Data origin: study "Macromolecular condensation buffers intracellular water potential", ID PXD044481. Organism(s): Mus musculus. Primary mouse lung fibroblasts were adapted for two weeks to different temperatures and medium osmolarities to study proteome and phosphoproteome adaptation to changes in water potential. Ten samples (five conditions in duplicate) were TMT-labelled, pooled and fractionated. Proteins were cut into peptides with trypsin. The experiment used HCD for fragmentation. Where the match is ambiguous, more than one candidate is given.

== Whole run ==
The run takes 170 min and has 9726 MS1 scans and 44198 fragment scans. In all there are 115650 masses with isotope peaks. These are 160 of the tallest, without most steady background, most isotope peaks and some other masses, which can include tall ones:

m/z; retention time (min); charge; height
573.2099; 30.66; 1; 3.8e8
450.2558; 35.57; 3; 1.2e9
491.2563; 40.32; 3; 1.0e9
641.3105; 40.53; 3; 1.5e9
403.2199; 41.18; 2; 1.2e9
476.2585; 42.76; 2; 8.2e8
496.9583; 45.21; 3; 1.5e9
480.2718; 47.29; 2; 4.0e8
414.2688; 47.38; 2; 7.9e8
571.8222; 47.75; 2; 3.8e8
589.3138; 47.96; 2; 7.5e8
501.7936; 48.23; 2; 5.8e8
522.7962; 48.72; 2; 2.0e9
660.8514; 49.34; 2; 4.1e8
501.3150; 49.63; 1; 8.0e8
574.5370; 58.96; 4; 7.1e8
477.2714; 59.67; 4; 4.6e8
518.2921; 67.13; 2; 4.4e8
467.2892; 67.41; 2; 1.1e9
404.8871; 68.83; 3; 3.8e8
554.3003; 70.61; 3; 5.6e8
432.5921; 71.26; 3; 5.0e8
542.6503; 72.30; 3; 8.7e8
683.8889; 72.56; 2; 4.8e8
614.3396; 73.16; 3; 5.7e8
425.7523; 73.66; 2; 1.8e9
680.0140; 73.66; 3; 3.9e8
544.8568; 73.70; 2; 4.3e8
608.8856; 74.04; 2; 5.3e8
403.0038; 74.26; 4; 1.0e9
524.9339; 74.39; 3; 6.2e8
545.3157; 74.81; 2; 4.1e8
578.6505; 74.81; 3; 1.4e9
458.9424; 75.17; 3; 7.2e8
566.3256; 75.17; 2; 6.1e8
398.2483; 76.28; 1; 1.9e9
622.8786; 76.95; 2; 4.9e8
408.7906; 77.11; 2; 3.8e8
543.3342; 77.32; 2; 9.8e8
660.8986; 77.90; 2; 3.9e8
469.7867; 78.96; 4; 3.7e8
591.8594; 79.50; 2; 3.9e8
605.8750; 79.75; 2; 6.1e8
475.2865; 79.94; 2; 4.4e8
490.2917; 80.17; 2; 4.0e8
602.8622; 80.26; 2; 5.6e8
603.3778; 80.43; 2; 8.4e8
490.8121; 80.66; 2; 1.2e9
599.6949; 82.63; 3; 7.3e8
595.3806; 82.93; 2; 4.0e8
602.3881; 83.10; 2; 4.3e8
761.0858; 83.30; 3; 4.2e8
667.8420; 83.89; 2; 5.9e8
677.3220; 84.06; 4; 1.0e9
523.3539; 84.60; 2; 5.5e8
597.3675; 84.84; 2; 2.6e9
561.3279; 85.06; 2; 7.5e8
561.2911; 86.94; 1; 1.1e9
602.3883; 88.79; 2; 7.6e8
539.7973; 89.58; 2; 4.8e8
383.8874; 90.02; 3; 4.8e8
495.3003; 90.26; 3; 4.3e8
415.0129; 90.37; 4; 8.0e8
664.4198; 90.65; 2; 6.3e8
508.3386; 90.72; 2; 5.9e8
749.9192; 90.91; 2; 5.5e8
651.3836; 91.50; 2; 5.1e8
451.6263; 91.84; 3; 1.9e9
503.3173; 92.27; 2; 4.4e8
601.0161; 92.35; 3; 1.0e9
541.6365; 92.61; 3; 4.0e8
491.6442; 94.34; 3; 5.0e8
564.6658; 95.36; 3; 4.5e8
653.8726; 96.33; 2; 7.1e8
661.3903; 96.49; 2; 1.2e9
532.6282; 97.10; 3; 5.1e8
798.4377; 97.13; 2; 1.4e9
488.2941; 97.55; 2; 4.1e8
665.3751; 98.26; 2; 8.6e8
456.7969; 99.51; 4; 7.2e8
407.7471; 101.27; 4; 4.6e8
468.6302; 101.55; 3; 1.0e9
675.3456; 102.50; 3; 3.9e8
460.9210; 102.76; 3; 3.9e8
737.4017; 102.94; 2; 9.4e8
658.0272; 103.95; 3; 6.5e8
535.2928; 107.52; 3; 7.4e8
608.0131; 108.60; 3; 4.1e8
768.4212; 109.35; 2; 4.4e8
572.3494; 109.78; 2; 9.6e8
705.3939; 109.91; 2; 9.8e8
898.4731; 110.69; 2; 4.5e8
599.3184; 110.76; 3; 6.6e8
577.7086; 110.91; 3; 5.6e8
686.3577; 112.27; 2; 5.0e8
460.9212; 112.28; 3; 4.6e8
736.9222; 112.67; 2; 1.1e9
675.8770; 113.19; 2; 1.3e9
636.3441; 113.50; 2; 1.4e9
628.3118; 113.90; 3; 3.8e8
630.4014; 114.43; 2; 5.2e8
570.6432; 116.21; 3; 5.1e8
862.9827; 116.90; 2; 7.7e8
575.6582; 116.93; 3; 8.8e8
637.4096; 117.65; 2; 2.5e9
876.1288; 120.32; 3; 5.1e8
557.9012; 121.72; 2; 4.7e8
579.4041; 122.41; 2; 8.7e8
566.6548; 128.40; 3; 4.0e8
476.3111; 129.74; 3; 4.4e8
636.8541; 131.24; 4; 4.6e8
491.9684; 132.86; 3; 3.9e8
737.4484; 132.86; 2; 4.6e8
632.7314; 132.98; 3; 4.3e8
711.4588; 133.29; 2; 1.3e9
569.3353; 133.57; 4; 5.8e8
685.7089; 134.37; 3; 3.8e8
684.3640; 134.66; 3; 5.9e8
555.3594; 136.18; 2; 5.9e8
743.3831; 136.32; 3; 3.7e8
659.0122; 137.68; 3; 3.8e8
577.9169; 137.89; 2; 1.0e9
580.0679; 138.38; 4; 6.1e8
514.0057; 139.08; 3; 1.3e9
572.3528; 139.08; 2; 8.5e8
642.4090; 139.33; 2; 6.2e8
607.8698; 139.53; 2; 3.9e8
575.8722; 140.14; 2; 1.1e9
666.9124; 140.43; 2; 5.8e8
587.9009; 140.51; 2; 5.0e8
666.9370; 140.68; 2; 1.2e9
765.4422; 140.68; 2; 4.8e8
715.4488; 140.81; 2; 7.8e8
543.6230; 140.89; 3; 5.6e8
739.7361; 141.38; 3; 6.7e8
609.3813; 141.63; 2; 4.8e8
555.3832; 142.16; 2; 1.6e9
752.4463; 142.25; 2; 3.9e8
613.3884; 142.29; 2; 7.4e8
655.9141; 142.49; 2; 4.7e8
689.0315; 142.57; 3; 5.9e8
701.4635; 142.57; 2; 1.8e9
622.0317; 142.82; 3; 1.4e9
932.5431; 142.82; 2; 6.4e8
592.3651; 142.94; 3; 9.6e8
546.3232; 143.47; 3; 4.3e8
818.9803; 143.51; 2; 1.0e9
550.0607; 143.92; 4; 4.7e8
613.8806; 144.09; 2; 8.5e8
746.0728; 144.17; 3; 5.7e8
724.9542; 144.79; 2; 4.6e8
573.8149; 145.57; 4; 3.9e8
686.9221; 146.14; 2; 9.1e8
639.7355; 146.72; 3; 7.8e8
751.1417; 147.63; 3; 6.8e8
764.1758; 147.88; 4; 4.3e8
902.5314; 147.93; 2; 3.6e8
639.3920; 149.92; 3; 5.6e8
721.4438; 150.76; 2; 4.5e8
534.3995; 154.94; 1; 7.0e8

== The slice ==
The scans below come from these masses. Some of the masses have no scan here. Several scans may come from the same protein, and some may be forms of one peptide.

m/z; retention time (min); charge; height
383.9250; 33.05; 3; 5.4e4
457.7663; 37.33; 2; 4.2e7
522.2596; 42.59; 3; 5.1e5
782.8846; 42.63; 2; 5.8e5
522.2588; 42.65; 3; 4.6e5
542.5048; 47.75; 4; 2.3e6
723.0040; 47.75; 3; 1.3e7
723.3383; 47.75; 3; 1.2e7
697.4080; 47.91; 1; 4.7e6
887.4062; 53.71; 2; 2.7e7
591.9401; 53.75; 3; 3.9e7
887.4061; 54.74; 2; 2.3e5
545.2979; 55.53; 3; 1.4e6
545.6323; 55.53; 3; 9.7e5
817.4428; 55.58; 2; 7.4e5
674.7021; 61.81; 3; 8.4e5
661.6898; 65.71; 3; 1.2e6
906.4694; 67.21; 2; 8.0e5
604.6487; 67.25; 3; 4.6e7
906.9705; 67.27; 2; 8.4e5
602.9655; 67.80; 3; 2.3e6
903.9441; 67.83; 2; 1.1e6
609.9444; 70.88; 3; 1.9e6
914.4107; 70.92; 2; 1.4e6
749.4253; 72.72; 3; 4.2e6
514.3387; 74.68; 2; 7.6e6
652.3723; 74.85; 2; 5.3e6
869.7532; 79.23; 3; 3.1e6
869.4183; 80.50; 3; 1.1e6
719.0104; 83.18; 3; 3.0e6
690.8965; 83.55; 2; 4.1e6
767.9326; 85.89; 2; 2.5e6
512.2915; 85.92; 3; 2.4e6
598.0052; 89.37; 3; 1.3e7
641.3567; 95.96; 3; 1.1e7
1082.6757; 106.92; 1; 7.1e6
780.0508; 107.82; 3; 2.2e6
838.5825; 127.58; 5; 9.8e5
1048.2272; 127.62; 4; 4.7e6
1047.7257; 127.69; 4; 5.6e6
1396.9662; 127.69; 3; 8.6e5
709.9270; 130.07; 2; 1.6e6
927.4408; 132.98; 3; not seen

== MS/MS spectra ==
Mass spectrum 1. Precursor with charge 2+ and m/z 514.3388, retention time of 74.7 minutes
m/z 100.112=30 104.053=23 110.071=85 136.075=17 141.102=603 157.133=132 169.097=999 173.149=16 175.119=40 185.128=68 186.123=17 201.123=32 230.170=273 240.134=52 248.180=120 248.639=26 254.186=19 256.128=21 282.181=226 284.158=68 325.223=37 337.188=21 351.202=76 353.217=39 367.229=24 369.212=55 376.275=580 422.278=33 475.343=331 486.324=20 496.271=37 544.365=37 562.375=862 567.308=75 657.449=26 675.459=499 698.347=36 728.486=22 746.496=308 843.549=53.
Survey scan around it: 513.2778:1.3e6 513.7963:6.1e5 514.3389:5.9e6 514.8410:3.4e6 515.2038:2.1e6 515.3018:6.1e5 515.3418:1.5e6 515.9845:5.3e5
Peak annotations:
- int. AP, 169.097
- y3, 562.375
- int. AP-CO, 141.102
- y1, 376.275
- y4, 675.459
- y2, 475.343
- y5, 746.496
- tag ion, 230.170
- b3, 282.181
- a2, 157.133
- b2, 185.128
- int. PALS, 369.212
- y6, 843.549
- int. APA, 240.134
- b4, 353.217
- a4, 325.223
- y3-H2O, 544.365
- y6^2+, 422.278
- int. LS, 201.123
- y4-H2O, 657.449
- y5-H2O, 728.486
- a3, 254.186
Suggested sequence: LAPALSVK(tmt), 99%

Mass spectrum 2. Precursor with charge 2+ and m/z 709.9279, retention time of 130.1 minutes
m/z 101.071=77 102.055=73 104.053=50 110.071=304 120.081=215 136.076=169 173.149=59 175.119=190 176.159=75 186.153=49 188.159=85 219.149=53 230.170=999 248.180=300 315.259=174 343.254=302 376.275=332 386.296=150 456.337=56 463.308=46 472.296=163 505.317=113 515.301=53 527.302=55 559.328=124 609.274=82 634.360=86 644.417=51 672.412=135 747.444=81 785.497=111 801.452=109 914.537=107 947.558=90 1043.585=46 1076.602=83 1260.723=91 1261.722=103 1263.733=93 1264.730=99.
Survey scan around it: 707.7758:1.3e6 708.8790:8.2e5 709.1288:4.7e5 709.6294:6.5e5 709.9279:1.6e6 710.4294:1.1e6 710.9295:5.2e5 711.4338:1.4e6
Peak annotations:
- tag ion, 230.170
- y1, 376.275
- b1, 343.254
- a1, 315.259
- b2, 472.296
- b4, 672.412
- b3, 559.328
- y2, 505.317
- b5, 785.497
- b6, 914.537
- y6, 947.558
- y3, 634.360
- y7, 1076.602
- y4, 747.444
- imm(E), 102.055
- a4, 644.417
- b7, 1043.585
Suggested sequence: (tmt)-LESLLEEK(tmt), 99%

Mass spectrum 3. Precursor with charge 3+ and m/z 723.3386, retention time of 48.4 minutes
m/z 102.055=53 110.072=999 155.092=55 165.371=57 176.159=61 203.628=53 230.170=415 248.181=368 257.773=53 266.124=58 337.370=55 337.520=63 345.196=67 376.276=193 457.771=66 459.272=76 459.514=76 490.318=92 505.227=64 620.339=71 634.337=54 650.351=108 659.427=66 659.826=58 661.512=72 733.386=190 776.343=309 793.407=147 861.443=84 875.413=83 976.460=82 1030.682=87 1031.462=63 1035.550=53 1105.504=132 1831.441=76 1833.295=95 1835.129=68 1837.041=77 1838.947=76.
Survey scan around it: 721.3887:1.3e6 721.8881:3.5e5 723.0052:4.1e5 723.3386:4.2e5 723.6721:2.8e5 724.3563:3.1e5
Peak annotations:
- imm(H), 110.072
- tag ion, 230.170
- b5, 776.343
- y1, 376.276
- y4-CH4SO, 733.386
- b8, 1105.504
- y3, 650.351
- y2, 490.318
- y5-CH4SO, 861.443
- b6, 875.413
- b7, 976.460
- b1, 345.196
- b2, 505.227
- int. HQ, 266.124
- imm(E), 102.055
Suggested sequence: (tmt)-DC(cam)VGDVTEHQM(ox)C(cam)NK(tmt) picked at isotope +1, 98%

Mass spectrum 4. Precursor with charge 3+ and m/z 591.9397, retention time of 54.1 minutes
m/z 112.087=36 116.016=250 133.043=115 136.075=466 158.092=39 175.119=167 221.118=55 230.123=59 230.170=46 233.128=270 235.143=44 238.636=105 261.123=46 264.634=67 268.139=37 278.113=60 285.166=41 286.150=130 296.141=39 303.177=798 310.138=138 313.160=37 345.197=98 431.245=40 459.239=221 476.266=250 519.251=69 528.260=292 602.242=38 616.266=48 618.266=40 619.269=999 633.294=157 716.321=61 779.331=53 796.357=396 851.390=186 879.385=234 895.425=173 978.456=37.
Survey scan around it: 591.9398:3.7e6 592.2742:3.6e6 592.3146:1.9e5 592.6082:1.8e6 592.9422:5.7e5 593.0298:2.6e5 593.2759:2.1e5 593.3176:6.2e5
Peak annotations:
- b3, 619.269
- y2, 303.177
- imm(Y), 136.075
- y6, 796.357
- int. PY-CO, 233.128
- b5, 879.385
- b2, 459.239
- a5, 851.390
- y7, 895.425
- y1, 175.119
- y5, 633.294
- y2-NH3, 286.150
- imm(C(cam)), 133.043
- b1, 345.197
- y4, 519.251
- b4, 716.321
- int. YN, 278.113
- y6-NH3, 779.331
- y5-NH3, 616.266
- int. PY, 261.123
- tag ion, 230.170
- y2-H2O, 285.166
- a2, 431.245
- y1-NH3, 158.092
- b3-NH3, 602.242
- b6, 978.456
- imm(R-NH3), 112.087
Suggested sequence: (tmt)-DNC(cam)PYVYNTDQR, 99%

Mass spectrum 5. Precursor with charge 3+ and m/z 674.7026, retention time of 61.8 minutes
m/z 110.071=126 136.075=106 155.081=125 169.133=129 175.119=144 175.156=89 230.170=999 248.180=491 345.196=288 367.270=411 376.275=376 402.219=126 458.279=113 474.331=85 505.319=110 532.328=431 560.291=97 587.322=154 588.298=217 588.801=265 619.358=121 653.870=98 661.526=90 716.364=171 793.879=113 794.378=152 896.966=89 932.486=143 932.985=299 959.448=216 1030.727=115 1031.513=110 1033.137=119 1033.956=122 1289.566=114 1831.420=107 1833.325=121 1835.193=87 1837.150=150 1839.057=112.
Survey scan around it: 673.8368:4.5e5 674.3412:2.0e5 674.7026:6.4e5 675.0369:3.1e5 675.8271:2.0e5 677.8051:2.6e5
Peak annotations:
- tag ion, 230.170
- y6^2+, 532.328
- y2^2+, 367.270
- y1, 376.275
- b1, 345.196
- b7, 959.448
- b4, 716.364
- b3, 587.322
- b11, 1289.566
- b2, 458.279
- y9^2+, 653.870
Suggested sequence: (tmt)-DLEEAGDSGADK(tmt)K(tmt), 99%

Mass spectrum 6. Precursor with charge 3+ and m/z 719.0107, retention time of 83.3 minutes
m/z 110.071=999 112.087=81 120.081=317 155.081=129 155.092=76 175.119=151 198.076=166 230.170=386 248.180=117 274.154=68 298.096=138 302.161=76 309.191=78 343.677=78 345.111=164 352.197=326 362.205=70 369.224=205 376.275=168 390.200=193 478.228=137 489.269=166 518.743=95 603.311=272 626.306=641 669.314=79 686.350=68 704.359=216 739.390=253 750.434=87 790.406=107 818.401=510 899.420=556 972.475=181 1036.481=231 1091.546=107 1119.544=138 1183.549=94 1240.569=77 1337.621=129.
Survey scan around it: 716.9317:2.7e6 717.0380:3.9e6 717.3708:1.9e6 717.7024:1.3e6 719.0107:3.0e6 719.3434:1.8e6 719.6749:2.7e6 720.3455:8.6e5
Peak annotations:
- imm(H), 110.071
- y5, 626.306
- y7, 899.420
- b5, 818.401
- tag ion, 230.170
- y3-NH3, 352.197
- imm(F), 120.081
- b3, 603.311
- y6, 739.390
- y8, 1036.481
- b4, 704.359
- y3, 369.224
- b1, 390.200
- b7, 972.475
- b2, 489.269
- y1, 175.119
- int. HC(cam), 298.096
- b8, 1119.544
- int. PG, 155.081
- y11, 1337.621
- a5, 790.406
- a8, 1091.546
- y8^2+, 518.743
- y9, 1183.549
- imm(R-NH3), 112.087
- y11^2+, 669.314
- y10, 1240.569
- a1, 362.205
- b4-H2O, 686.350
Suggested sequence: (tmt)-C(cam)VNTNPGFHC(cam)LPC(cam)PPR, 99%

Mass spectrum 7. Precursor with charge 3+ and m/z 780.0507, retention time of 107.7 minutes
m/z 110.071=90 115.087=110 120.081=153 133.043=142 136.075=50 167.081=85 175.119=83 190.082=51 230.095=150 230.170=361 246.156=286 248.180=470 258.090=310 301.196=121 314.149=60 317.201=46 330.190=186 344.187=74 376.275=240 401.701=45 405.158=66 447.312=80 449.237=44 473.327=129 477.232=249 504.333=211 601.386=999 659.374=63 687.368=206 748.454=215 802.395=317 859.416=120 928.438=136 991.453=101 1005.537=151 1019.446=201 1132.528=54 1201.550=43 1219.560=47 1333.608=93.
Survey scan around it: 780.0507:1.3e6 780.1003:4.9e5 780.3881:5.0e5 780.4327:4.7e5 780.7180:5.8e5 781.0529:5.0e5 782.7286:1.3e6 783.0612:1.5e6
Peak annotations:
- y4, 601.386
- tag ion, 230.170
- b5, 802.395
- int. C(cam)P, 258.090
- b2, 477.232
- y1, 376.275
- y5, 748.454
- y3, 504.333
- b4, 687.368
- b7, 1019.446
- imm(F), 120.081
- y7, 1005.537
- int. C(cam)P-CO, 230.095
- imm(C(cam)), 133.043
- y4^2+, 301.196
- b6, 859.416
- a7, 991.453
- b10, 1333.608
- y2, 447.312
- int. PC(cam)F, 405.158
- a4, 659.374
- b8, 1132.528
- b9, 1219.560
- b1, 317.201
- a2, 449.237
- b9-H2O, 1201.550
Suggested sequence: (tmt)-SC(cam)PIDGC(cam)LSNPC(cam)FPGAK(tmt), 99%

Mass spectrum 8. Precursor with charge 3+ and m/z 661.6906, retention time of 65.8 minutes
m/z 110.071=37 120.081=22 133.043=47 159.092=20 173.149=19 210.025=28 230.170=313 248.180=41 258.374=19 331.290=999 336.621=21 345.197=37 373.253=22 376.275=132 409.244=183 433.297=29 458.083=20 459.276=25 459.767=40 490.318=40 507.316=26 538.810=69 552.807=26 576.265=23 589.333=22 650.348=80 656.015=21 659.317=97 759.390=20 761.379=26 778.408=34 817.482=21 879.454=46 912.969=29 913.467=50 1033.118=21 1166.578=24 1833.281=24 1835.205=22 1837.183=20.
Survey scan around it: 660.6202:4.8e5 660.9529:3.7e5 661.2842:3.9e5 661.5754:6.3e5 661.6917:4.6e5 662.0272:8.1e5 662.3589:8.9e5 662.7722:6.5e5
Peak annotations:
- tag ion, 230.170
- b3^2+, 409.244
- y1, 376.275
- y3, 650.348
- imm(C(cam)), 133.043
- y5, 879.454
- y2, 490.318
- b4^2+, 459.767
- b1, 345.197
- y4, 778.408
- y4-NH3, 761.379
- b5^2+, 552.807
- y7, 1166.578
- b3, 817.482
- precursor-NH3^3+, 656.015
- imm(W), 159.092
Suggested sequence: (tmt)-DK(tmt)DTWTQC(cam)NK(tmt), 99%

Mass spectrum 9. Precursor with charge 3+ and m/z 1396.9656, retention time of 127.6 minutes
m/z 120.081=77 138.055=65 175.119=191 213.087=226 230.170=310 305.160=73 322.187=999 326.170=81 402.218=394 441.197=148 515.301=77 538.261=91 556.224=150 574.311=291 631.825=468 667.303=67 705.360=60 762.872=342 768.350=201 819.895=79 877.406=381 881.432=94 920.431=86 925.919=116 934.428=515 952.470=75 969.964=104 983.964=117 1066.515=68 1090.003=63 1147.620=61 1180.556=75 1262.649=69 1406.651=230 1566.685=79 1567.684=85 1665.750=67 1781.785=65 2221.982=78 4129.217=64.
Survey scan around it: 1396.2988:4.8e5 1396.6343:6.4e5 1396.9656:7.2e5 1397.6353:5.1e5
Peak annotations:
- y2, 322.187
- b12^2+, 934.428
- b7^2+, 631.825
- b2, 402.218
- b11^2+, 877.406
- b9^2+, 762.872
- tag ion, 230.170
- b6^2+, 574.311
- y12, 1406.651
- int. PD, 213.087
- y6, 768.350
- y1, 175.119
- int. PDIDD, 556.224
- int. PDID, 441.197
- b13^2+, 983.964
- b12-NH3^2+, 925.919
- y7, 881.432
- y4, 538.261
- y13 13C, 1567.684
- int. PDI, 326.170
- y13, 1566.685
- b10^2+, 819.895
- imm(F), 120.081
- b3, 515.301
- y10, 1180.556
- y8, 952.470
- y2-NH3, 305.160
- b7, 1262.649
- y9, 1066.515
- y14, 1665.750
- y5, 667.303
- b15^2+, 1090.003
- b6, 1147.620
- b8^2+, 705.360
Suggested sequence: (tmt)-GDIC(cam)K(tmt)DDFDNDNVPDIDDVC(cam)PENNAITETDFR picked at isotope +2, 99%

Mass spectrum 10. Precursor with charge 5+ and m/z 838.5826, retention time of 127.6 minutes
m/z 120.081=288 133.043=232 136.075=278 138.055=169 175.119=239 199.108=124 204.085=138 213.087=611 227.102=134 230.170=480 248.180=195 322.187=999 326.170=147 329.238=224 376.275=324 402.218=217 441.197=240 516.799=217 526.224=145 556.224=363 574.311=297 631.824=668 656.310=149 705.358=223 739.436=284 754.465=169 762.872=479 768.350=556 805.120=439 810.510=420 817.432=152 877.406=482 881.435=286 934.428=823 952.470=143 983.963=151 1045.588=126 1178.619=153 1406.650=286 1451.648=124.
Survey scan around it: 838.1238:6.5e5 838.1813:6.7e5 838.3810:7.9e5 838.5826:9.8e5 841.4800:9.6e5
Peak annotations:
- y2, 322.187
- b12^2+, 934.428
- b7^2+, 631.824
- int. PD, 213.087
- y6, 768.350
- b11^2+, 877.406
- tag ion, 230.170
- b9^2+, 762.872
- int. PDIDD, 556.224
- b6^2+, 574.311
- imm(F), 120.081
- y7, 881.435
- y12, 1406.650
- int. PDID, 441.197
- y1, 175.119
- imm(C(cam)), 133.043
- b8^2+, 705.358
- b5^2+, 516.799
- b2, 402.218
- b13^2+, 983.963
- int. PDI, 326.170
- int. PENNA, 526.224
- y8, 952.470
- int. PE, 227.102
- int. PE-CO, 199.108
Suggested sequence: (tmt)-GDIC(cam)K(tmt)DDFDNDNVPDIDDVC(cam)PENNAITETDFR picked at isotope +2, 90%

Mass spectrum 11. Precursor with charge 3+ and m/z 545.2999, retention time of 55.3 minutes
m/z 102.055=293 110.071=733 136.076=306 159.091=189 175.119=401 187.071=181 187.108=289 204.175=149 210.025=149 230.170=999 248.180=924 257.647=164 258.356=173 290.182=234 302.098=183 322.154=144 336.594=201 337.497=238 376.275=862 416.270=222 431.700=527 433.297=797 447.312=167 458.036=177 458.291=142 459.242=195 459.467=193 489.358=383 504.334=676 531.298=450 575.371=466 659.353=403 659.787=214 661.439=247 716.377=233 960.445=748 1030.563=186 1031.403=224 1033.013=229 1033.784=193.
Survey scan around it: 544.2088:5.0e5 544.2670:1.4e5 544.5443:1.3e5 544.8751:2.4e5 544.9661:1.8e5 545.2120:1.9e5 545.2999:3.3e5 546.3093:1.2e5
Peak annotations:
- tag ion, 230.170
- y1, 376.275
- y2, 433.297
- b7, 960.445
- y3, 504.334
- y4, 575.371
- b3, 531.298
- b4, 659.353
- imm(E), 102.055
- b5, 716.377
- b2, 416.270
- int. GED, 302.098
Suggested sequence: (tmt)-SVDQGEDVAAGK(tmt), 99%

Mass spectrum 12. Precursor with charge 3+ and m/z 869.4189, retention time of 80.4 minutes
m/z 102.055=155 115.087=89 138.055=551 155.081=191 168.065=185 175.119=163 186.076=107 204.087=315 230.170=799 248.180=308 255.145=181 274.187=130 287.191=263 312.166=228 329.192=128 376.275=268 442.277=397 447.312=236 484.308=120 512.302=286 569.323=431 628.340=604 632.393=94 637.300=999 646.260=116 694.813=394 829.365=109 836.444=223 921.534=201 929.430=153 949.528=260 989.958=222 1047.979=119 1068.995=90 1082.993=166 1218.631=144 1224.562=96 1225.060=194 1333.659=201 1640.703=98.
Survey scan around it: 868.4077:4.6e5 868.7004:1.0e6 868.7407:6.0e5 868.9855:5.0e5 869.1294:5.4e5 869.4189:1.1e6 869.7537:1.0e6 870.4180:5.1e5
Peak annotations:
- y12^2+, 637.300
- tag ion, 230.170
- y6, 628.340
- b4, 569.323
- y4, 442.277
- y13^2+, 694.813
- b3, 512.302
- b1, 287.191
- b8, 949.528
- y3-NH3, 312.166
- b7, 836.444
- b18^2+, 989.958
- b12, 1333.659
- a8, 921.534
- int. GP, 155.081
- y2-NH3, 255.145
- b20^2+, 1082.993
- y1, 175.119
- imm(E), 102.055
- y9, 929.430
- b11, 1218.631
- y3, 329.192
- a3, 484.308
- y21^2+, 1047.979
- y16^2+, 829.365
- y16-NH3, 1640.703
Suggested sequence: (tmt)-GPQGPP(ox)GLPGDDGMRGEDGEIGPR, 90%; (tmt)-GPQGP(ox)PGLPGDDGMRGEDGEIGPR, 5%
The doubt is over which residue is modified.

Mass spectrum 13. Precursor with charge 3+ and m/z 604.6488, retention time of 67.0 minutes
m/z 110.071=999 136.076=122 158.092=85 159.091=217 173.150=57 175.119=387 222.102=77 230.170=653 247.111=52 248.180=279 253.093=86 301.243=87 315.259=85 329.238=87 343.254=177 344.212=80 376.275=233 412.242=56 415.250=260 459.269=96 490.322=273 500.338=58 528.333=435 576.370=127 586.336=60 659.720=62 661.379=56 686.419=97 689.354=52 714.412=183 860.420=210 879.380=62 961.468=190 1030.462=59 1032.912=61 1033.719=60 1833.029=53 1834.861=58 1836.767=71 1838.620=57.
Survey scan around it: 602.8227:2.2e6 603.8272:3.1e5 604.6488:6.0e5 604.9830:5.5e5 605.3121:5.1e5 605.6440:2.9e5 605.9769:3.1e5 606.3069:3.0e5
Peak annotations:
- imm(H), 110.071
- tag ion, 230.170
- b3, 528.333
- y1, 175.119
- b2, 415.250
- imm(W), 159.091
- y8, 860.420
- y9, 961.468
- b4, 714.412
- a4, 686.419
- y4, 459.269
- y1-NH3, 158.092
- b1, 344.212
- a3, 500.338
- y6, 689.354
Suggested sequence: (tmt)-NALWHTGNTEGQVR, 99%

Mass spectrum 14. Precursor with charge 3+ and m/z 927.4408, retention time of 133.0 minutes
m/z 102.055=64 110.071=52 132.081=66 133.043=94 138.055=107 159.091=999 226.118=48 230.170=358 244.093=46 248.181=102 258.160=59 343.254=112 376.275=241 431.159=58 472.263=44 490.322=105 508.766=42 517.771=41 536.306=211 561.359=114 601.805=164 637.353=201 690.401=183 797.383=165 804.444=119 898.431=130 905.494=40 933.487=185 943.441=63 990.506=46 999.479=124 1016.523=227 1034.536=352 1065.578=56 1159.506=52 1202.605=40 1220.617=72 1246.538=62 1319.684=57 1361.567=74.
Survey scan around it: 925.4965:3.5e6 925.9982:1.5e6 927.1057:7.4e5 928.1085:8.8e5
Peak annotations:
- imm(W), 159.091
- tag ion, 230.170
- b7, 1034.536
- y1, 376.275
- b7-H2O, 1016.523
- y2, 536.306
- y3, 637.353
- b6, 933.487
- b4, 690.401
- y4, 797.383
- y5, 898.431
- y6, 999.479
- b5, 804.444
- b3, 561.359
- b1, 343.254
- b2, 490.322
- imm(C(cam)), 133.043
- y9, 1361.567
- b8, 1220.617
- imm(E), 102.055
- y8, 1246.538
- b9, 1319.684
- y7, 1159.506
- int. EN, 244.093
- b8-H2O, 1202.605
- a6, 905.494
Suggested sequence: (tmt)-IFAENETWVVDSC(cam)TTC(cam)TC(cam)K(tmt) picked at isotope +1, 99%

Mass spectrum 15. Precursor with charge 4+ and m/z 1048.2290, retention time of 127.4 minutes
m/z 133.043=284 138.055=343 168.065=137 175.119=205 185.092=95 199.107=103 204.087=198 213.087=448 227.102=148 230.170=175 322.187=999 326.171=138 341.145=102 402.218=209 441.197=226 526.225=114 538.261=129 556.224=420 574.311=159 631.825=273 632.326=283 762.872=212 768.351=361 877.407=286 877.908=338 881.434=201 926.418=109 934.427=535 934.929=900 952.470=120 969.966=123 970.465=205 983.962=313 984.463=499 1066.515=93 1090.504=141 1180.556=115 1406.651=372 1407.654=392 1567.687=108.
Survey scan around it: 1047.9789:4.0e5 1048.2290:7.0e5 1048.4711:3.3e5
Peak annotations:
- y2, 322.187
- b12^2+ 13C, 934.929
- b12^2+, 934.427
- b13^2+ 13C, 984.463
- int. PD, 213.087
- int. PDIDD, 556.224
- y12 13C, 1407.654
- y12, 1406.651
- y6, 768.351
- b11^2+ 13C, 877.908
- b13^2+, 983.962
- b11^2+, 877.407
- imm(C(cam)), 133.043
- b7^2+ 13C, 632.326
- b7^2+, 631.825
- int. PDID, 441.197
- b9^2+, 762.872
- b2, 402.218
- y1, 175.119
- y7, 881.434
- tag ion, 230.170
- b6^2+, 574.311
- int. PE, 227.102
- int. PDI, 326.171
- y4, 538.261
- y8, 952.470
- y10, 1180.556
- int. PENNA, 526.225
- int. PE-CO, 199.107
- int. PEN, 341.145
- int. PD-CO, 185.092
- y9, 1066.515
Suggested sequence: (tmt)-GDIC(cam)K(tmt)DDFDNDNVPDIDDVC(cam)PENNAITETDFR picked at isotope +3, 98%

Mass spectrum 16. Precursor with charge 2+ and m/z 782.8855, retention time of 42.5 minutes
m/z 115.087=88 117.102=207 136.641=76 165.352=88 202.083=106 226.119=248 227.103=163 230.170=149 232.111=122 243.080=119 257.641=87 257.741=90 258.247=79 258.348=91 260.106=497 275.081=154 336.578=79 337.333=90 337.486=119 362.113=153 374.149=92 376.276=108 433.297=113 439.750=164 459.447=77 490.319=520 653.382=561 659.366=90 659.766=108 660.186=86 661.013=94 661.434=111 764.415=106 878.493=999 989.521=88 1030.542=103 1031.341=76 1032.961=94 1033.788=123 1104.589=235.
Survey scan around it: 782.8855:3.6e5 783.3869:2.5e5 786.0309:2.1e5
Peak annotations:
- y6, 878.493
- y4, 653.382
- y3, 490.319
- b2, 260.106
- int. PQ, 226.119
- y8, 1104.589
- y6^2+, 439.750
- int. PE, 227.103
- int. C(cam)N, 275.081
- int. C(cam)NS, 362.113
- tag ion, 230.170
- a2, 232.111
- y2, 433.297
- y1, 376.276
- int. NS, 202.083
- y5-NH3, 764.415
- b3, 374.149
- y7-H2O, 989.521
Suggested sequence: VC(cam)NSPEPQYGGK(tmt), 99%

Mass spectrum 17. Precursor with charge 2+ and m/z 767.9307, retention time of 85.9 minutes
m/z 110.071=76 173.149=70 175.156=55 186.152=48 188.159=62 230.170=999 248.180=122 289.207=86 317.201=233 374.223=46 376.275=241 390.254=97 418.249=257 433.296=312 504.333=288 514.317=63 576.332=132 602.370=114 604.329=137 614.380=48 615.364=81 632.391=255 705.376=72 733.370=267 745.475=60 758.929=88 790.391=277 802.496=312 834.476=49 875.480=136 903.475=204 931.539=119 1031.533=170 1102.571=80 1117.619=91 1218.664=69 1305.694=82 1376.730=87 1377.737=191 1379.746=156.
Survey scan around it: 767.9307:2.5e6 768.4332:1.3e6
Peak annotations:
- tag ion, 230.170
- y2, 433.296
- y6, 802.496
- y3, 504.333
- b5, 790.391
- b4, 733.370
- b2, 418.249
- y4, 632.391
- y1, 376.275
- b1, 317.201
- b6, 903.475
- b7, 1031.533
- b3, 604.329
- a6, 875.480
- a3, 576.332
- y7, 931.539
- a2, 390.254
- y8, 1117.619
- precursor-H2O^2+, 758.929
- a1, 289.207
- y4-NH3, 615.364
- b8, 1102.571
- a4, 705.376
- y9, 1218.664
- y5, 745.475
- y4-H2O, 614.380
Suggested sequence: (tmt)-STWEGIQAGK(tmt), 99%

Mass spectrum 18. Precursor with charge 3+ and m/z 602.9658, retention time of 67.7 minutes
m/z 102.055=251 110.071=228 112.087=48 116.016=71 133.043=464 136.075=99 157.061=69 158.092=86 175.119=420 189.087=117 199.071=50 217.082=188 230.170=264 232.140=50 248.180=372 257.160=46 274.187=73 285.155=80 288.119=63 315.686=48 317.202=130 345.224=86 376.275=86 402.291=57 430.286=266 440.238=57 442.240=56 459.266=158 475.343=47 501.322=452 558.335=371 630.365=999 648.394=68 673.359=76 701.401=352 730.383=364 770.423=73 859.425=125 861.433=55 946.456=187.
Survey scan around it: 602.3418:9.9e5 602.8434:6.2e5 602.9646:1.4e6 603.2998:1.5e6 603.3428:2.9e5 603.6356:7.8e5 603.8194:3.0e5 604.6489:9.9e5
Peak annotations:
- b4, 630.365
- imm(C(cam)), 133.043
- b3, 501.322
- y1, 175.119
- y5, 558.335
- y7, 730.383
- b5, 701.401
- b2, 430.286
- tag ion, 230.170
- imm(E), 102.055
- int. SE, 217.082
- y9, 946.456
- y4, 459.266
- b1, 317.202
- y8, 859.425
- int. SE-CO, 189.087
- y1-NH3, 158.092
- y3, 345.224
- int. VNA, 285.155
- y6, 673.359
- y2, 274.187
- a2, 402.291
- y4-NH3, 442.240
- b6, 861.433
- int. SE-H2O, 199.071
- imm(R-NH3), 112.087
- y2-NH3, 257.160
Suggested sequence: (tmt)-SLAEAC(cam)SEGDVNAVR, 99%

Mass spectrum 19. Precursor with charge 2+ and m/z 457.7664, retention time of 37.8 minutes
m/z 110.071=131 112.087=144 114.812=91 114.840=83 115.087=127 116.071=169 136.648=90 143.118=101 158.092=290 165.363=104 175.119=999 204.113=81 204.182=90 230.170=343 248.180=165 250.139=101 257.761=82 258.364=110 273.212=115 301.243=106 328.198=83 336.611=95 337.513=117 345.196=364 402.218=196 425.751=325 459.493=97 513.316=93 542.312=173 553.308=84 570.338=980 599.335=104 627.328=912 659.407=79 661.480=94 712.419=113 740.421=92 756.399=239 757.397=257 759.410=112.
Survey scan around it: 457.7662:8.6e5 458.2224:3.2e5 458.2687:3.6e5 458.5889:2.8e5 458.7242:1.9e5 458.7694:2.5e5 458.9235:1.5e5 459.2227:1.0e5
Peak annotations:
- y1, 175.119
- y6, 570.338
- b5, 627.328
- b1, 345.196
- tag ion, 230.170
- y1-NH3, 158.092
- b2, 402.218
- imm(R-NH3), 112.087
- a6, 712.419
- a5, 599.335
- y5, 513.316
- b6, 740.421
- y6-NH3, 553.308
- y3-NH3, 328.198
Suggested sequence: (tmt)-DGPAGIR, 80%; (tmt)-DGPAGLR, 10%
The sequence fits with Ile and with Leu.

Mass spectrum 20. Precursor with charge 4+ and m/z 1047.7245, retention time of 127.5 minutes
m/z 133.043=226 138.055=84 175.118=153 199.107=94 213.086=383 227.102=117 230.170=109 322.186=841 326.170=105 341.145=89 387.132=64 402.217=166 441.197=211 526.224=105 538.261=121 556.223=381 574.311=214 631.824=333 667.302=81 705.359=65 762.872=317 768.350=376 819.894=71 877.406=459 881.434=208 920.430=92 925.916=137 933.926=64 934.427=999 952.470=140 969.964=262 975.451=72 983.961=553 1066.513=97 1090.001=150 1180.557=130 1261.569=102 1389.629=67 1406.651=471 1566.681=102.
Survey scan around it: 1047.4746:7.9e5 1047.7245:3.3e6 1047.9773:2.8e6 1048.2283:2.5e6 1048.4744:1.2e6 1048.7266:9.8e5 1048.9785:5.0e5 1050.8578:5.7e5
Peak annotations:
- b12^2+, 934.427
- y2, 322.186
- b13^2+, 983.961
- y12, 1406.651
- b11^2+, 877.406
- int. PD, 213.086
- int. PDIDD, 556.223
- y6, 768.350
- b7^2+, 631.824
- b9^2+, 762.872
- imm(C(cam)), 133.043
- b6^2+, 574.311
- int. PDID, 441.197
- y7, 881.434
- b2, 402.217
- y1, 175.118
- b15^2+, 1090.001
- y8, 952.470
- b12-NH3^2+, 925.916
- y10, 1180.557
- y4, 538.261
- int. PE, 227.102
- tag ion, 230.170
- int. PENNA, 526.224
- int. PDI, 326.170
- y13, 1566.681
- b18^2+, 1261.569
- y9, 1066.513
- int. PE-CO, 199.107
- int. PEN, 341.145
- y5, 667.302
- b13-NH3^2+, 975.451
- b10^2+, 819.894
- y12-NH3, 1389.629
- b8^2+, 705.359
- int. C(cam)PE, 387.132
Suggested sequence: (tmt)-GDIC(cam)K(tmt)DDFDNDNVPDIDDVC(cam)PENNAITETDFR picked at isotope +1, 99%

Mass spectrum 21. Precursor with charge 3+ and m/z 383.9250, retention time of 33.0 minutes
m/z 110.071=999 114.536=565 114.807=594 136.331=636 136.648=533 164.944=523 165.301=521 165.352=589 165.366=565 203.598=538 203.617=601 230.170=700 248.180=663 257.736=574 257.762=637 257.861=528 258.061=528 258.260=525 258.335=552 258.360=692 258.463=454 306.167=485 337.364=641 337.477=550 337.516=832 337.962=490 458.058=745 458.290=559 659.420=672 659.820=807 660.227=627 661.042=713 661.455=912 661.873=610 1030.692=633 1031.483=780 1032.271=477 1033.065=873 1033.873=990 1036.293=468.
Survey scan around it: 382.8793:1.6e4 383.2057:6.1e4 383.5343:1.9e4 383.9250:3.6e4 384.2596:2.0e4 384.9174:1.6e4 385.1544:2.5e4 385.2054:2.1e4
Peak annotations: none
Suggested sequence: no reliable match

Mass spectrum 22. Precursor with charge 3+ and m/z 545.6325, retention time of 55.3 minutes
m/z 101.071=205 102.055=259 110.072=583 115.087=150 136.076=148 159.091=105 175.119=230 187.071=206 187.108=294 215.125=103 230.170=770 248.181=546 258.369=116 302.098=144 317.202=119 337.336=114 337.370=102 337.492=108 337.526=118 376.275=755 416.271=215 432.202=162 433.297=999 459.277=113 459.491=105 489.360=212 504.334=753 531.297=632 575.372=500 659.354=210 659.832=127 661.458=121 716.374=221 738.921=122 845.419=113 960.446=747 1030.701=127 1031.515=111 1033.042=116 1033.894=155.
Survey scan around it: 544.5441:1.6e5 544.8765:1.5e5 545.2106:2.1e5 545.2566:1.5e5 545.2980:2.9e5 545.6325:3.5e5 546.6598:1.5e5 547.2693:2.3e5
Peak annotations:
- y2, 433.297
- tag ion, 230.170
- y1, 376.275
- y3, 504.334
- b7, 960.446
- b3, 531.297
- y4, 575.372
- imm(E), 102.055
- b5, 716.374
- b2, 416.271
- b4, 659.354
- int. GE, 187.071
- imm(Q), 101.071
- int. GED, 302.098
- b1, 317.202
- b6, 845.419
Suggested sequence: (tmt)-SVDQGEDVAAGK(tmt) picked at isotope +1, 99%

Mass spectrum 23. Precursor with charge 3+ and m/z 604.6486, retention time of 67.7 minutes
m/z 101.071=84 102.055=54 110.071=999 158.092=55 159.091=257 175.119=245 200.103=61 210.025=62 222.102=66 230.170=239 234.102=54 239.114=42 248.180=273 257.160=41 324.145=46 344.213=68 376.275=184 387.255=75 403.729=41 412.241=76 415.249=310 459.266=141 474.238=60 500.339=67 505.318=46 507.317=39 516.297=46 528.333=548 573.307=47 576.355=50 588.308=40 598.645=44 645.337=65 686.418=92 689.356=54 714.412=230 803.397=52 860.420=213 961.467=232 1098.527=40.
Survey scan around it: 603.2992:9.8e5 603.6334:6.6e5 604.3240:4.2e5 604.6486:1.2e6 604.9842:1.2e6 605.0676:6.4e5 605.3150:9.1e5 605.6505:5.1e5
The same precursor as scan 13. The peaks in common include scan 13's b2, b3, b4, y1, y4, y6, y8 and y9.
Peak annotations:
- imm(H), 110.071
- b3, 528.333
- b2, 415.249
- imm(W), 159.091
- y1, 175.119
- tag ion, 230.170
- y9, 961.467
- b4, 714.412
- y8, 860.420
- y4, 459.266
- a4, 686.418
- imm(Q), 101.071
- a2, 387.255
- b1, 344.213
- a3, 500.339
- y1-NH3, 158.092
- imm(E), 102.055
- y6, 689.356
- y7, 803.397
- int. WH, 324.145
- precursor-H2O^3+, 598.645
- int. HT, 239.114
- y2-NH3, 257.160
- y10, 1098.527
- y5, 588.308
Suggested sequence: (tmt)-NALWHTGNTEGQVR, 99%

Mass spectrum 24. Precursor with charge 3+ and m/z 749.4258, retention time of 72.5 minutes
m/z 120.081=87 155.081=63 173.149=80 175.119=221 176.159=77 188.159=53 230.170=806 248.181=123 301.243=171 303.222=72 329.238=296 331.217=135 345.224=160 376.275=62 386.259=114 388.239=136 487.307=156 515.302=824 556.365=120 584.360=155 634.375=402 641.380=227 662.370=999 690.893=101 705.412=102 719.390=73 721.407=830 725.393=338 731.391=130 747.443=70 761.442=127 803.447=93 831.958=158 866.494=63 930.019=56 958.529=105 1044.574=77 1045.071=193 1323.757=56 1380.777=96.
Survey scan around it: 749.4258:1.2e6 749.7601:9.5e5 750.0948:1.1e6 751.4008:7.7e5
Peak annotations:
- tag ion, 230.170
- y7, 725.393
- b5, 641.380
- y1, 175.119
- y3, 345.224
- y15^2+, 831.958
- b4, 584.360
- b2, 388.239
- b1, 331.217
- b12^2+, 761.442
- a4, 556.365
- y18^2+, 958.529
- y12^2+, 690.893
- y12, 1380.777
- y14^2+, 803.447
- a1, 303.222
- int. GP, 155.081
- b7, 866.494
- y11, 1323.757
- y17^2+, 930.019
Suggested sequence: (tmt)-TGPVGPQGPSGK(tmt)PGPEGLR, 99%

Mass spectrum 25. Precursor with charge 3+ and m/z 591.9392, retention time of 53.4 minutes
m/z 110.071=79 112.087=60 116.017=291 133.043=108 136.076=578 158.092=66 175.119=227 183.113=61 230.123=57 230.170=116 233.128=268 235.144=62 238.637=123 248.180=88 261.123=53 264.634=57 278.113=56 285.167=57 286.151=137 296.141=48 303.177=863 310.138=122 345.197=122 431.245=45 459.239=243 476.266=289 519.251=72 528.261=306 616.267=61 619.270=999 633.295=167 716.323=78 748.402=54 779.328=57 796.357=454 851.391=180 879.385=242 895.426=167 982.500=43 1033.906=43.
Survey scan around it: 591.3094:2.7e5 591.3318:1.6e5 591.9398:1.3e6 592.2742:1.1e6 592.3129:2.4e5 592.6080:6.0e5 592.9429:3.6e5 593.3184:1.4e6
The same precursor as scan 4. Recurring here: that scan's b4, b5, y1, y2, y4, y5, y6 and y7.
Peak annotations:
- b3, 619.270
- y2, 303.177
- imm(Y), 136.076
- y6, 796.357
- int. PY-CO, 233.128
- b2, 459.239
- b5, 879.385
- y1, 175.119
- a5, 851.391
- y5, 633.295
- y7, 895.426
- y2-NH3, 286.151
- b1, 345.197
- tag ion, 230.170
- imm(C(cam)), 133.043
- b4, 716.323
- y4, 519.251
- y1-NH3, 158.092
- y5-NH3, 616.267
- imm(R-NH3), 112.087
- y2-H2O, 285.167
- y6-NH3, 779.328
- int. YN, 278.113
- int. PY, 261.123
- a2, 431.245
Suggested sequence: (tmt)-DNC(cam)PYVYNTDQR, 99%

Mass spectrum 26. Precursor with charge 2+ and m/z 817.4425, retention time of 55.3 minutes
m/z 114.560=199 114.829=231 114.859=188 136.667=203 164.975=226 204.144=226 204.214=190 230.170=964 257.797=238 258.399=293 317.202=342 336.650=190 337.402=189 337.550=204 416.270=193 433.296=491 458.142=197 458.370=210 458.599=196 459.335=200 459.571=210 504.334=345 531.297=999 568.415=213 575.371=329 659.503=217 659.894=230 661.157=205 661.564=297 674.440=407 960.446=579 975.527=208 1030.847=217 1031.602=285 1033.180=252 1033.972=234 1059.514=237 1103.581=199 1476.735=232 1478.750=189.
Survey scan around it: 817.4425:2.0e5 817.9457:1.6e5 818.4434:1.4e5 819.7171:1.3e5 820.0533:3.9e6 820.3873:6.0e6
Same neutral mass as scan 11, in a different charge state and at about the same time. Shared peaks include scan 11's b2, b3, b7, y2, y3 and y4.
Peak annotations:
- b3, 531.297
- tag ion, 230.170
- b7, 960.446
- y2, 433.296
- y5, 674.440
- y3, 504.334
- b1, 317.202
- y4, 575.371
- b8, 1059.514
- y8, 975.527
- y9, 1103.581
- b2, 416.270
Suggested sequence: (tmt)-SVDQGEDVAAGK(tmt), 99%

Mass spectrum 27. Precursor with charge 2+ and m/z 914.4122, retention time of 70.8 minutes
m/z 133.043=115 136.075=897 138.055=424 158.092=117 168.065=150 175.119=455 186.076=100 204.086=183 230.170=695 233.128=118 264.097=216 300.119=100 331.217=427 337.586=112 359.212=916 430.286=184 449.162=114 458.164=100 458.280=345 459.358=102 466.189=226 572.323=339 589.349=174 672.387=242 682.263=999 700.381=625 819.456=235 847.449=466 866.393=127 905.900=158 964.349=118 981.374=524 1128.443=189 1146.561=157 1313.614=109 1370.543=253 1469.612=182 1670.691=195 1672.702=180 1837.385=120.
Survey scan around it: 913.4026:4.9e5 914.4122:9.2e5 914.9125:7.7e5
Peak annotations:
- y5, 682.263
- b1, 359.212
- tag ion, 230.170
- b4, 700.381
- y8, 981.374
- b5, 847.449
- y1, 175.119
- a1, 331.217
- b2, 458.280
- b3, 572.323
- y11, 1370.543
- a4, 672.387
- a5, 819.456
- y3, 466.189
- y9, 1128.443
- a2, 430.286
- y12, 1469.612
- precursor-NH3^2+, 905.900
- b8, 1146.561
- y8-NH3, 964.349
- y1-NH3, 158.092
- imm(C(cam)), 133.043
- y3-NH3, 449.162
- int. PSD, 300.119
Suggested sequence: (tmt)-EVNQFPSDSEC(cam)MR, 99%

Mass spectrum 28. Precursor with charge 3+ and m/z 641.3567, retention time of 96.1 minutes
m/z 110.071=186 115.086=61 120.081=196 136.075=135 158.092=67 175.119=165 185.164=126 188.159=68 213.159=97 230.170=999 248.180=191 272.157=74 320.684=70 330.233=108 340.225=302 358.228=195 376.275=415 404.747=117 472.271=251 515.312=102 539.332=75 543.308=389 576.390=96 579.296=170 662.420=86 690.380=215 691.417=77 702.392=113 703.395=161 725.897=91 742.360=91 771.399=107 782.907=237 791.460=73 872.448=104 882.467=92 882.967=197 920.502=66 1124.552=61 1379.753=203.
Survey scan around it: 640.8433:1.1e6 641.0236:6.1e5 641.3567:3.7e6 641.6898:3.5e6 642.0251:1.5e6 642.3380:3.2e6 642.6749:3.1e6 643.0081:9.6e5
Peak annotations:
- tag ion, 230.170
- y1, 376.275
- b3, 543.308
- y3^2+, 340.225
- b2, 472.271
- y9^2+, 690.380
- y9, 1379.753
- imm(F), 120.081
- b1, 358.228
- y4^2+, 404.747
- a1, 330.233
- b5, 771.399
- b6, 872.448
- a3, 515.312
- y10^2+, 725.897
- y3-NH3, 662.420
- y4-NH3, 791.460
- y5-NH3, 920.502
Suggested sequence: (tmt)-QNAPMTLEEFRK(tmt), 99%

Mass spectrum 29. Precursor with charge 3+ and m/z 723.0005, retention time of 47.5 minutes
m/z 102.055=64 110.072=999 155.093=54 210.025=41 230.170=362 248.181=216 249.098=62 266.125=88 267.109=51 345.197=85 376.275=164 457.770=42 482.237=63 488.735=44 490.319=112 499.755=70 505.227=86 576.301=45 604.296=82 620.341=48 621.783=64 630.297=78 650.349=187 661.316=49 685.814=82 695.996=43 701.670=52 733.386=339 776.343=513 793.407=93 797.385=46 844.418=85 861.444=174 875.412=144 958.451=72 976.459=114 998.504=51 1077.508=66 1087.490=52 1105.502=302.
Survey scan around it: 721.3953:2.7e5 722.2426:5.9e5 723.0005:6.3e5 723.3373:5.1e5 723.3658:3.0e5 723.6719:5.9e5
Peak annotations:
- imm(H), 110.072
- b5, 776.343
- tag ion, 230.170
- y4-CH4SO, 733.386
- b8, 1105.502
- y3, 650.349
- y5-CH4SO, 861.444
- y1, 376.275
- b6, 875.412
- b7, 976.459
- y2, 490.319
- int. HQ, 266.125
- b2, 505.227
- b1, 345.197
- b3, 604.296
- b10^2+, 685.814
- b7-H2O, 958.451
- a8, 1077.508
- imm(E), 102.055
- b9^2+, 621.783
- int. EH-H2O, 249.098
- precursor-CH4SO^3+, 701.670
- b8-H2O, 1087.490
- y6-CH4SO, 998.504
- int. EH, 267.109
- b4, 661.316
- y4, 797.385
- a3, 576.301
Suggested sequence: (tmt)-DC(cam)VGDVTEHQM(ox)C(cam)NK(tmt), 99%

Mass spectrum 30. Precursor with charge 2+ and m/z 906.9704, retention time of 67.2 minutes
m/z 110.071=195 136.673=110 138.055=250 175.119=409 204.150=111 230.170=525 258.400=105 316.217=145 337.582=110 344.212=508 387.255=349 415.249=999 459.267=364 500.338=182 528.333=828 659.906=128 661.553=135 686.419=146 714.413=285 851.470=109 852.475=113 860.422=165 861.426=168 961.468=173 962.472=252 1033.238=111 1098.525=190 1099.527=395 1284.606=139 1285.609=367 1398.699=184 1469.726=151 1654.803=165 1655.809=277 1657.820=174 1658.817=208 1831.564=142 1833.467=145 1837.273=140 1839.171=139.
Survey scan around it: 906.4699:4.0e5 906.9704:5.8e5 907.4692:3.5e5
Peak annotations:
- b2, 415.249
- b3, 528.333
- tag ion, 230.170
- b1, 344.212
- y1, 175.119
- y10 13C, 1099.527
- y11 13C, 1285.609
- y4, 459.267
- a2, 387.255
- b4, 714.413
- y9 13C, 962.472
- imm(H), 110.071
- y10, 1098.525
- a3, 500.338
- y9, 961.468
- y8 13C, 861.426
- y8, 860.422
- a4, 686.419
- a1, 316.217
- y11, 1284.606
- b5 13C, 852.475
- b5, 851.470
Suggested sequence: (tmt)-NALWHTGNTEGQVR picked at isotope +1, 99%

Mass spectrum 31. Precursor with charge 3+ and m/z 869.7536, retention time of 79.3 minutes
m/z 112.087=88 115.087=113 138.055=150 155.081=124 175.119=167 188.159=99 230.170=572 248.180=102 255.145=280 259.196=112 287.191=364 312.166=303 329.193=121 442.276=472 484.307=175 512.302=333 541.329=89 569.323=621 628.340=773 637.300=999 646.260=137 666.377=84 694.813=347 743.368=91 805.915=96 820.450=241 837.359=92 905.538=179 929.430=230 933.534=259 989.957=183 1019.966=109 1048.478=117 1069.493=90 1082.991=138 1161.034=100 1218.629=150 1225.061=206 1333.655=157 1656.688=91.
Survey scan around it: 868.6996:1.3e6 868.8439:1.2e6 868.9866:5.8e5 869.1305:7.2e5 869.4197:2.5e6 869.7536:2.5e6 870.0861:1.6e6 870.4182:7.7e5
Peak annotations:
- y12^2+, 637.300
- y6, 628.340
- b4, 569.323
- tag ion, 230.170
- y4, 442.276
- b1, 287.191
- y13^2+, 694.813
- b3, 512.302
- y3-NH3, 312.166
- y2-NH3, 255.145
- b8, 933.534
- b7, 820.450
- y9, 929.430
- b18^2+, 989.957
- a8, 905.538
- a3, 484.307
- y1, 175.119
- b12, 1333.655
- b11, 1218.629
- b20^2+, 1082.991
- int. GP, 155.081
- y3, 329.193
- a1, 259.196
- y16^2+, 837.359
- y16-NH3, 1656.688
- y7, 743.368
- a4, 541.329
- imm(R-NH3), 112.087
- b5, 666.377
Suggested sequence: (tmt)-GPQGPPGLP(ox)GDDGMRGEDGEIGPR picked at isotope +1, 99%

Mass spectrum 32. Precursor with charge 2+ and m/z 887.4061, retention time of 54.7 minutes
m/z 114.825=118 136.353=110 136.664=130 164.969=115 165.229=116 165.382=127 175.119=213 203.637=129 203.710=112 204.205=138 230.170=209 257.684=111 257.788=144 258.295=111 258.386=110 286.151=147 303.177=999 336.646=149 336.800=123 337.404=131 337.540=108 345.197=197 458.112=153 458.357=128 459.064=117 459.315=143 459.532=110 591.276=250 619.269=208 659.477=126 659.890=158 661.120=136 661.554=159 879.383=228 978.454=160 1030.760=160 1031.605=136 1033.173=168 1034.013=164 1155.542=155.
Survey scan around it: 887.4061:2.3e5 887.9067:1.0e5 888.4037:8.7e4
Same neutral mass as scan 4, in a different charge state. Recurring here: scan 4's b1, b3, b5, b6, y1 and y2.
Peak annotations:
- y2, 303.177
- a3, 591.276
- b5, 879.383
- y1, 175.119
- tag ion, 230.170
- b3, 619.269
- b1, 345.197
- b6, 978.454
- y9, 1155.542
- y2-NH3, 286.151
Suggested sequence: (tmt)-DNC(cam)PYVYNTDQR, 99%

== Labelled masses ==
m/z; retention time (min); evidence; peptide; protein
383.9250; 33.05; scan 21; unknown; -
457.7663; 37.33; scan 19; (tmt)-DGPAGIR (I or L uncertain); Col11a1 (or a close relative)
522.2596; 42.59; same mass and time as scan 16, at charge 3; VC(cam)NSPEPQYGGK(tmt); Thbs2
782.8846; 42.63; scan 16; VC(cam)NSPEPQYGGK(tmt); Thbs2
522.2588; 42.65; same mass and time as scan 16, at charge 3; VC(cam)NSPEPQYGGK(tmt); Thbs2
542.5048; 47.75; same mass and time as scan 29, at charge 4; (tmt)-DC(cam)VGDVTEHQM(ox)C(cam)NK(tmt); Thbs2
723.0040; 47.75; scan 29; (tmt)-DC(cam)VGDVTEHQM(ox)C(cam)NK(tmt); Thbs2
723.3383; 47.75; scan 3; (tmt)-DC(cam)VGDVTEHQM(ox)C(cam)NK(tmt) picked at isotope +1; Thbs2
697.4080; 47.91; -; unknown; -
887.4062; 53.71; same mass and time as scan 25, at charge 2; (tmt)-DNC(cam)PYVYNTDQR; Thbs2
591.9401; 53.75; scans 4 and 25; (tmt)-DNC(cam)PYVYNTDQR; Thbs2
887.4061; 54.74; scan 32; (tmt)-DNC(cam)PYVYNTDQR; Thbs2
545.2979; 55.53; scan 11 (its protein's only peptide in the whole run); (tmt)-SVDQGEDVAAGK(tmt); Pdzd8 (rests on one peptide)
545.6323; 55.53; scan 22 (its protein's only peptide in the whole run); (tmt)-SVDQGEDVAAGK(tmt) picked at isotope +1; Pdzd8 (rests on one peptide)
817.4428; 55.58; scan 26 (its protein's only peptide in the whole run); (tmt)-SVDQGEDVAAGK(tmt); Pdzd8 (rests on one peptide)
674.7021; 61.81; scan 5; (tmt)-DLEEAGDSGADK(tmt)K(tmt); Gbf1
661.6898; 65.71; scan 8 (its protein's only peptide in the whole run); (tmt)-DK(tmt)DTWTQC(cam)NK(tmt); Adam22 (rests on one peptide)
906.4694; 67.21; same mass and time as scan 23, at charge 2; (tmt)-NALWHTGNTEGQVR; Thbs2
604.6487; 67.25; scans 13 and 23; (tmt)-NALWHTGNTEGQVR; Thbs2
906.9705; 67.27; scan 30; (tmt)-NALWHTGNTEGQVR picked at isotope +1; Thbs2
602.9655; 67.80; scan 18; (tmt)-SLAEAC(cam)SEGDVNAVR; Ankrd17
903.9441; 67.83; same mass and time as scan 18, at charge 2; (tmt)-SLAEAC(cam)SEGDVNAVR; Ankrd17
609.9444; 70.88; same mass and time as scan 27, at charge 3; (tmt)-EVNQFPSDSEC(cam)MR; Ankrd17
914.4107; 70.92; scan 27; (tmt)-EVNQFPSDSEC(cam)MR; Ankrd17
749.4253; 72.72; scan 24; (tmt)-TGPVGPQGPSGK(tmt)PGPEGLR; Col11a1
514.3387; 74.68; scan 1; LAPALSVK(tmt); Taldo1
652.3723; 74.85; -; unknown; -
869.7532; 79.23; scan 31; (tmt)-GPQGPPGLP(ox)GDDGMRGEDGEIGPR picked at isotope +1; Col11a1
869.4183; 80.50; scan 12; (tmt)-GPQGPP(ox)GLPGDDGMRGEDGEIGPR (site uncertain); Col11a1
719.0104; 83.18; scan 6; (tmt)-C(cam)VNTNPGFHC(cam)LPC(cam)PPR; Thbs2
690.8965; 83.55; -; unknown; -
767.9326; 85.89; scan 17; (tmt)-STWEGIQAGK(tmt); Taldo1
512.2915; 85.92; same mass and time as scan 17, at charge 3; (tmt)-STWEGIQAGK(tmt); Taldo1
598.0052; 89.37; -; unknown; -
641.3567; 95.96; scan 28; (tmt)-QNAPMTLEEFRK(tmt); Gbf1
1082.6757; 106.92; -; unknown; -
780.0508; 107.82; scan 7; (tmt)-SC(cam)PIDGC(cam)LSNPC(cam)FPGAK(tmt); Thbs2
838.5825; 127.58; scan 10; (tmt)-GDIC(cam)K(tmt)DDFDNDNVPDIDDVC(cam)PENNAITETDFR picked at isotope +2; Thbs2
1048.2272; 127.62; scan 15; (tmt)-GDIC(cam)K(tmt)DDFDNDNVPDIDDVC(cam)PENNAITETDFR picked at isotope +3; Thbs2
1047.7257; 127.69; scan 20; (tmt)-GDIC(cam)K(tmt)DDFDNDNVPDIDDVC(cam)PENNAITETDFR picked at isotope +1; Thbs2
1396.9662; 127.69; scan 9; (tmt)-GDIC(cam)K(tmt)DDFDNDNVPDIDDVC(cam)PENNAITETDFR picked at isotope +2; Thbs2
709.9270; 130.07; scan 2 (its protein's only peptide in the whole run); (tmt)-LESLLEEK(tmt); Angptl3 (rests on one peptide)
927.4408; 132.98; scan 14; (tmt)-IFAENETWVVDSC(cam)TTC(cam)TC(cam)K(tmt) picked at isotope +1; Thbs2

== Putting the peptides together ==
- Scans 1 and 17: 2 peptides of Transaldolase (Taldo1, Q93092). These scans cover residues 145-154 and 270-277 of its 337 residues.
- Scans 3, 4, 6, 7, 9, 10, 13, 14, 15, 16, 20, 23, 25, 29, 30 and 32: 8 peptides of Thrombospondin-2 (Thbs2, Q03350). These scans cover residues 326-344, 520-545, 547-563, 610-625, 813-824, 929-960 and 1080-1093 of its 1172 residues.
- Scans 5 and 28: 2 peptides of Golgi-specific brefeldin A-resistance guanine nucleotide exchange factor 1 (Gbf1, Q6DFZ1). These scans cover residues 663-675 and 845-856 of its 1861 residues.
- Scans 12, 19, 24 and 31: 3 peptides of Collagen alpha-1(XI) chain (Col11a1, Q61245). These scans cover residues 617-640, 1018-1024 and 1390-1408 of its 1804 residues. 1 of the peptides could also come from a close relative.
- Scans 18 and 27: 2 peptides of Ankyrin repeat domain-containing protein 17 (Ankrd17, Q99NH0). These scans cover residues 233-247 and 1404-1416 of its 2603 residues.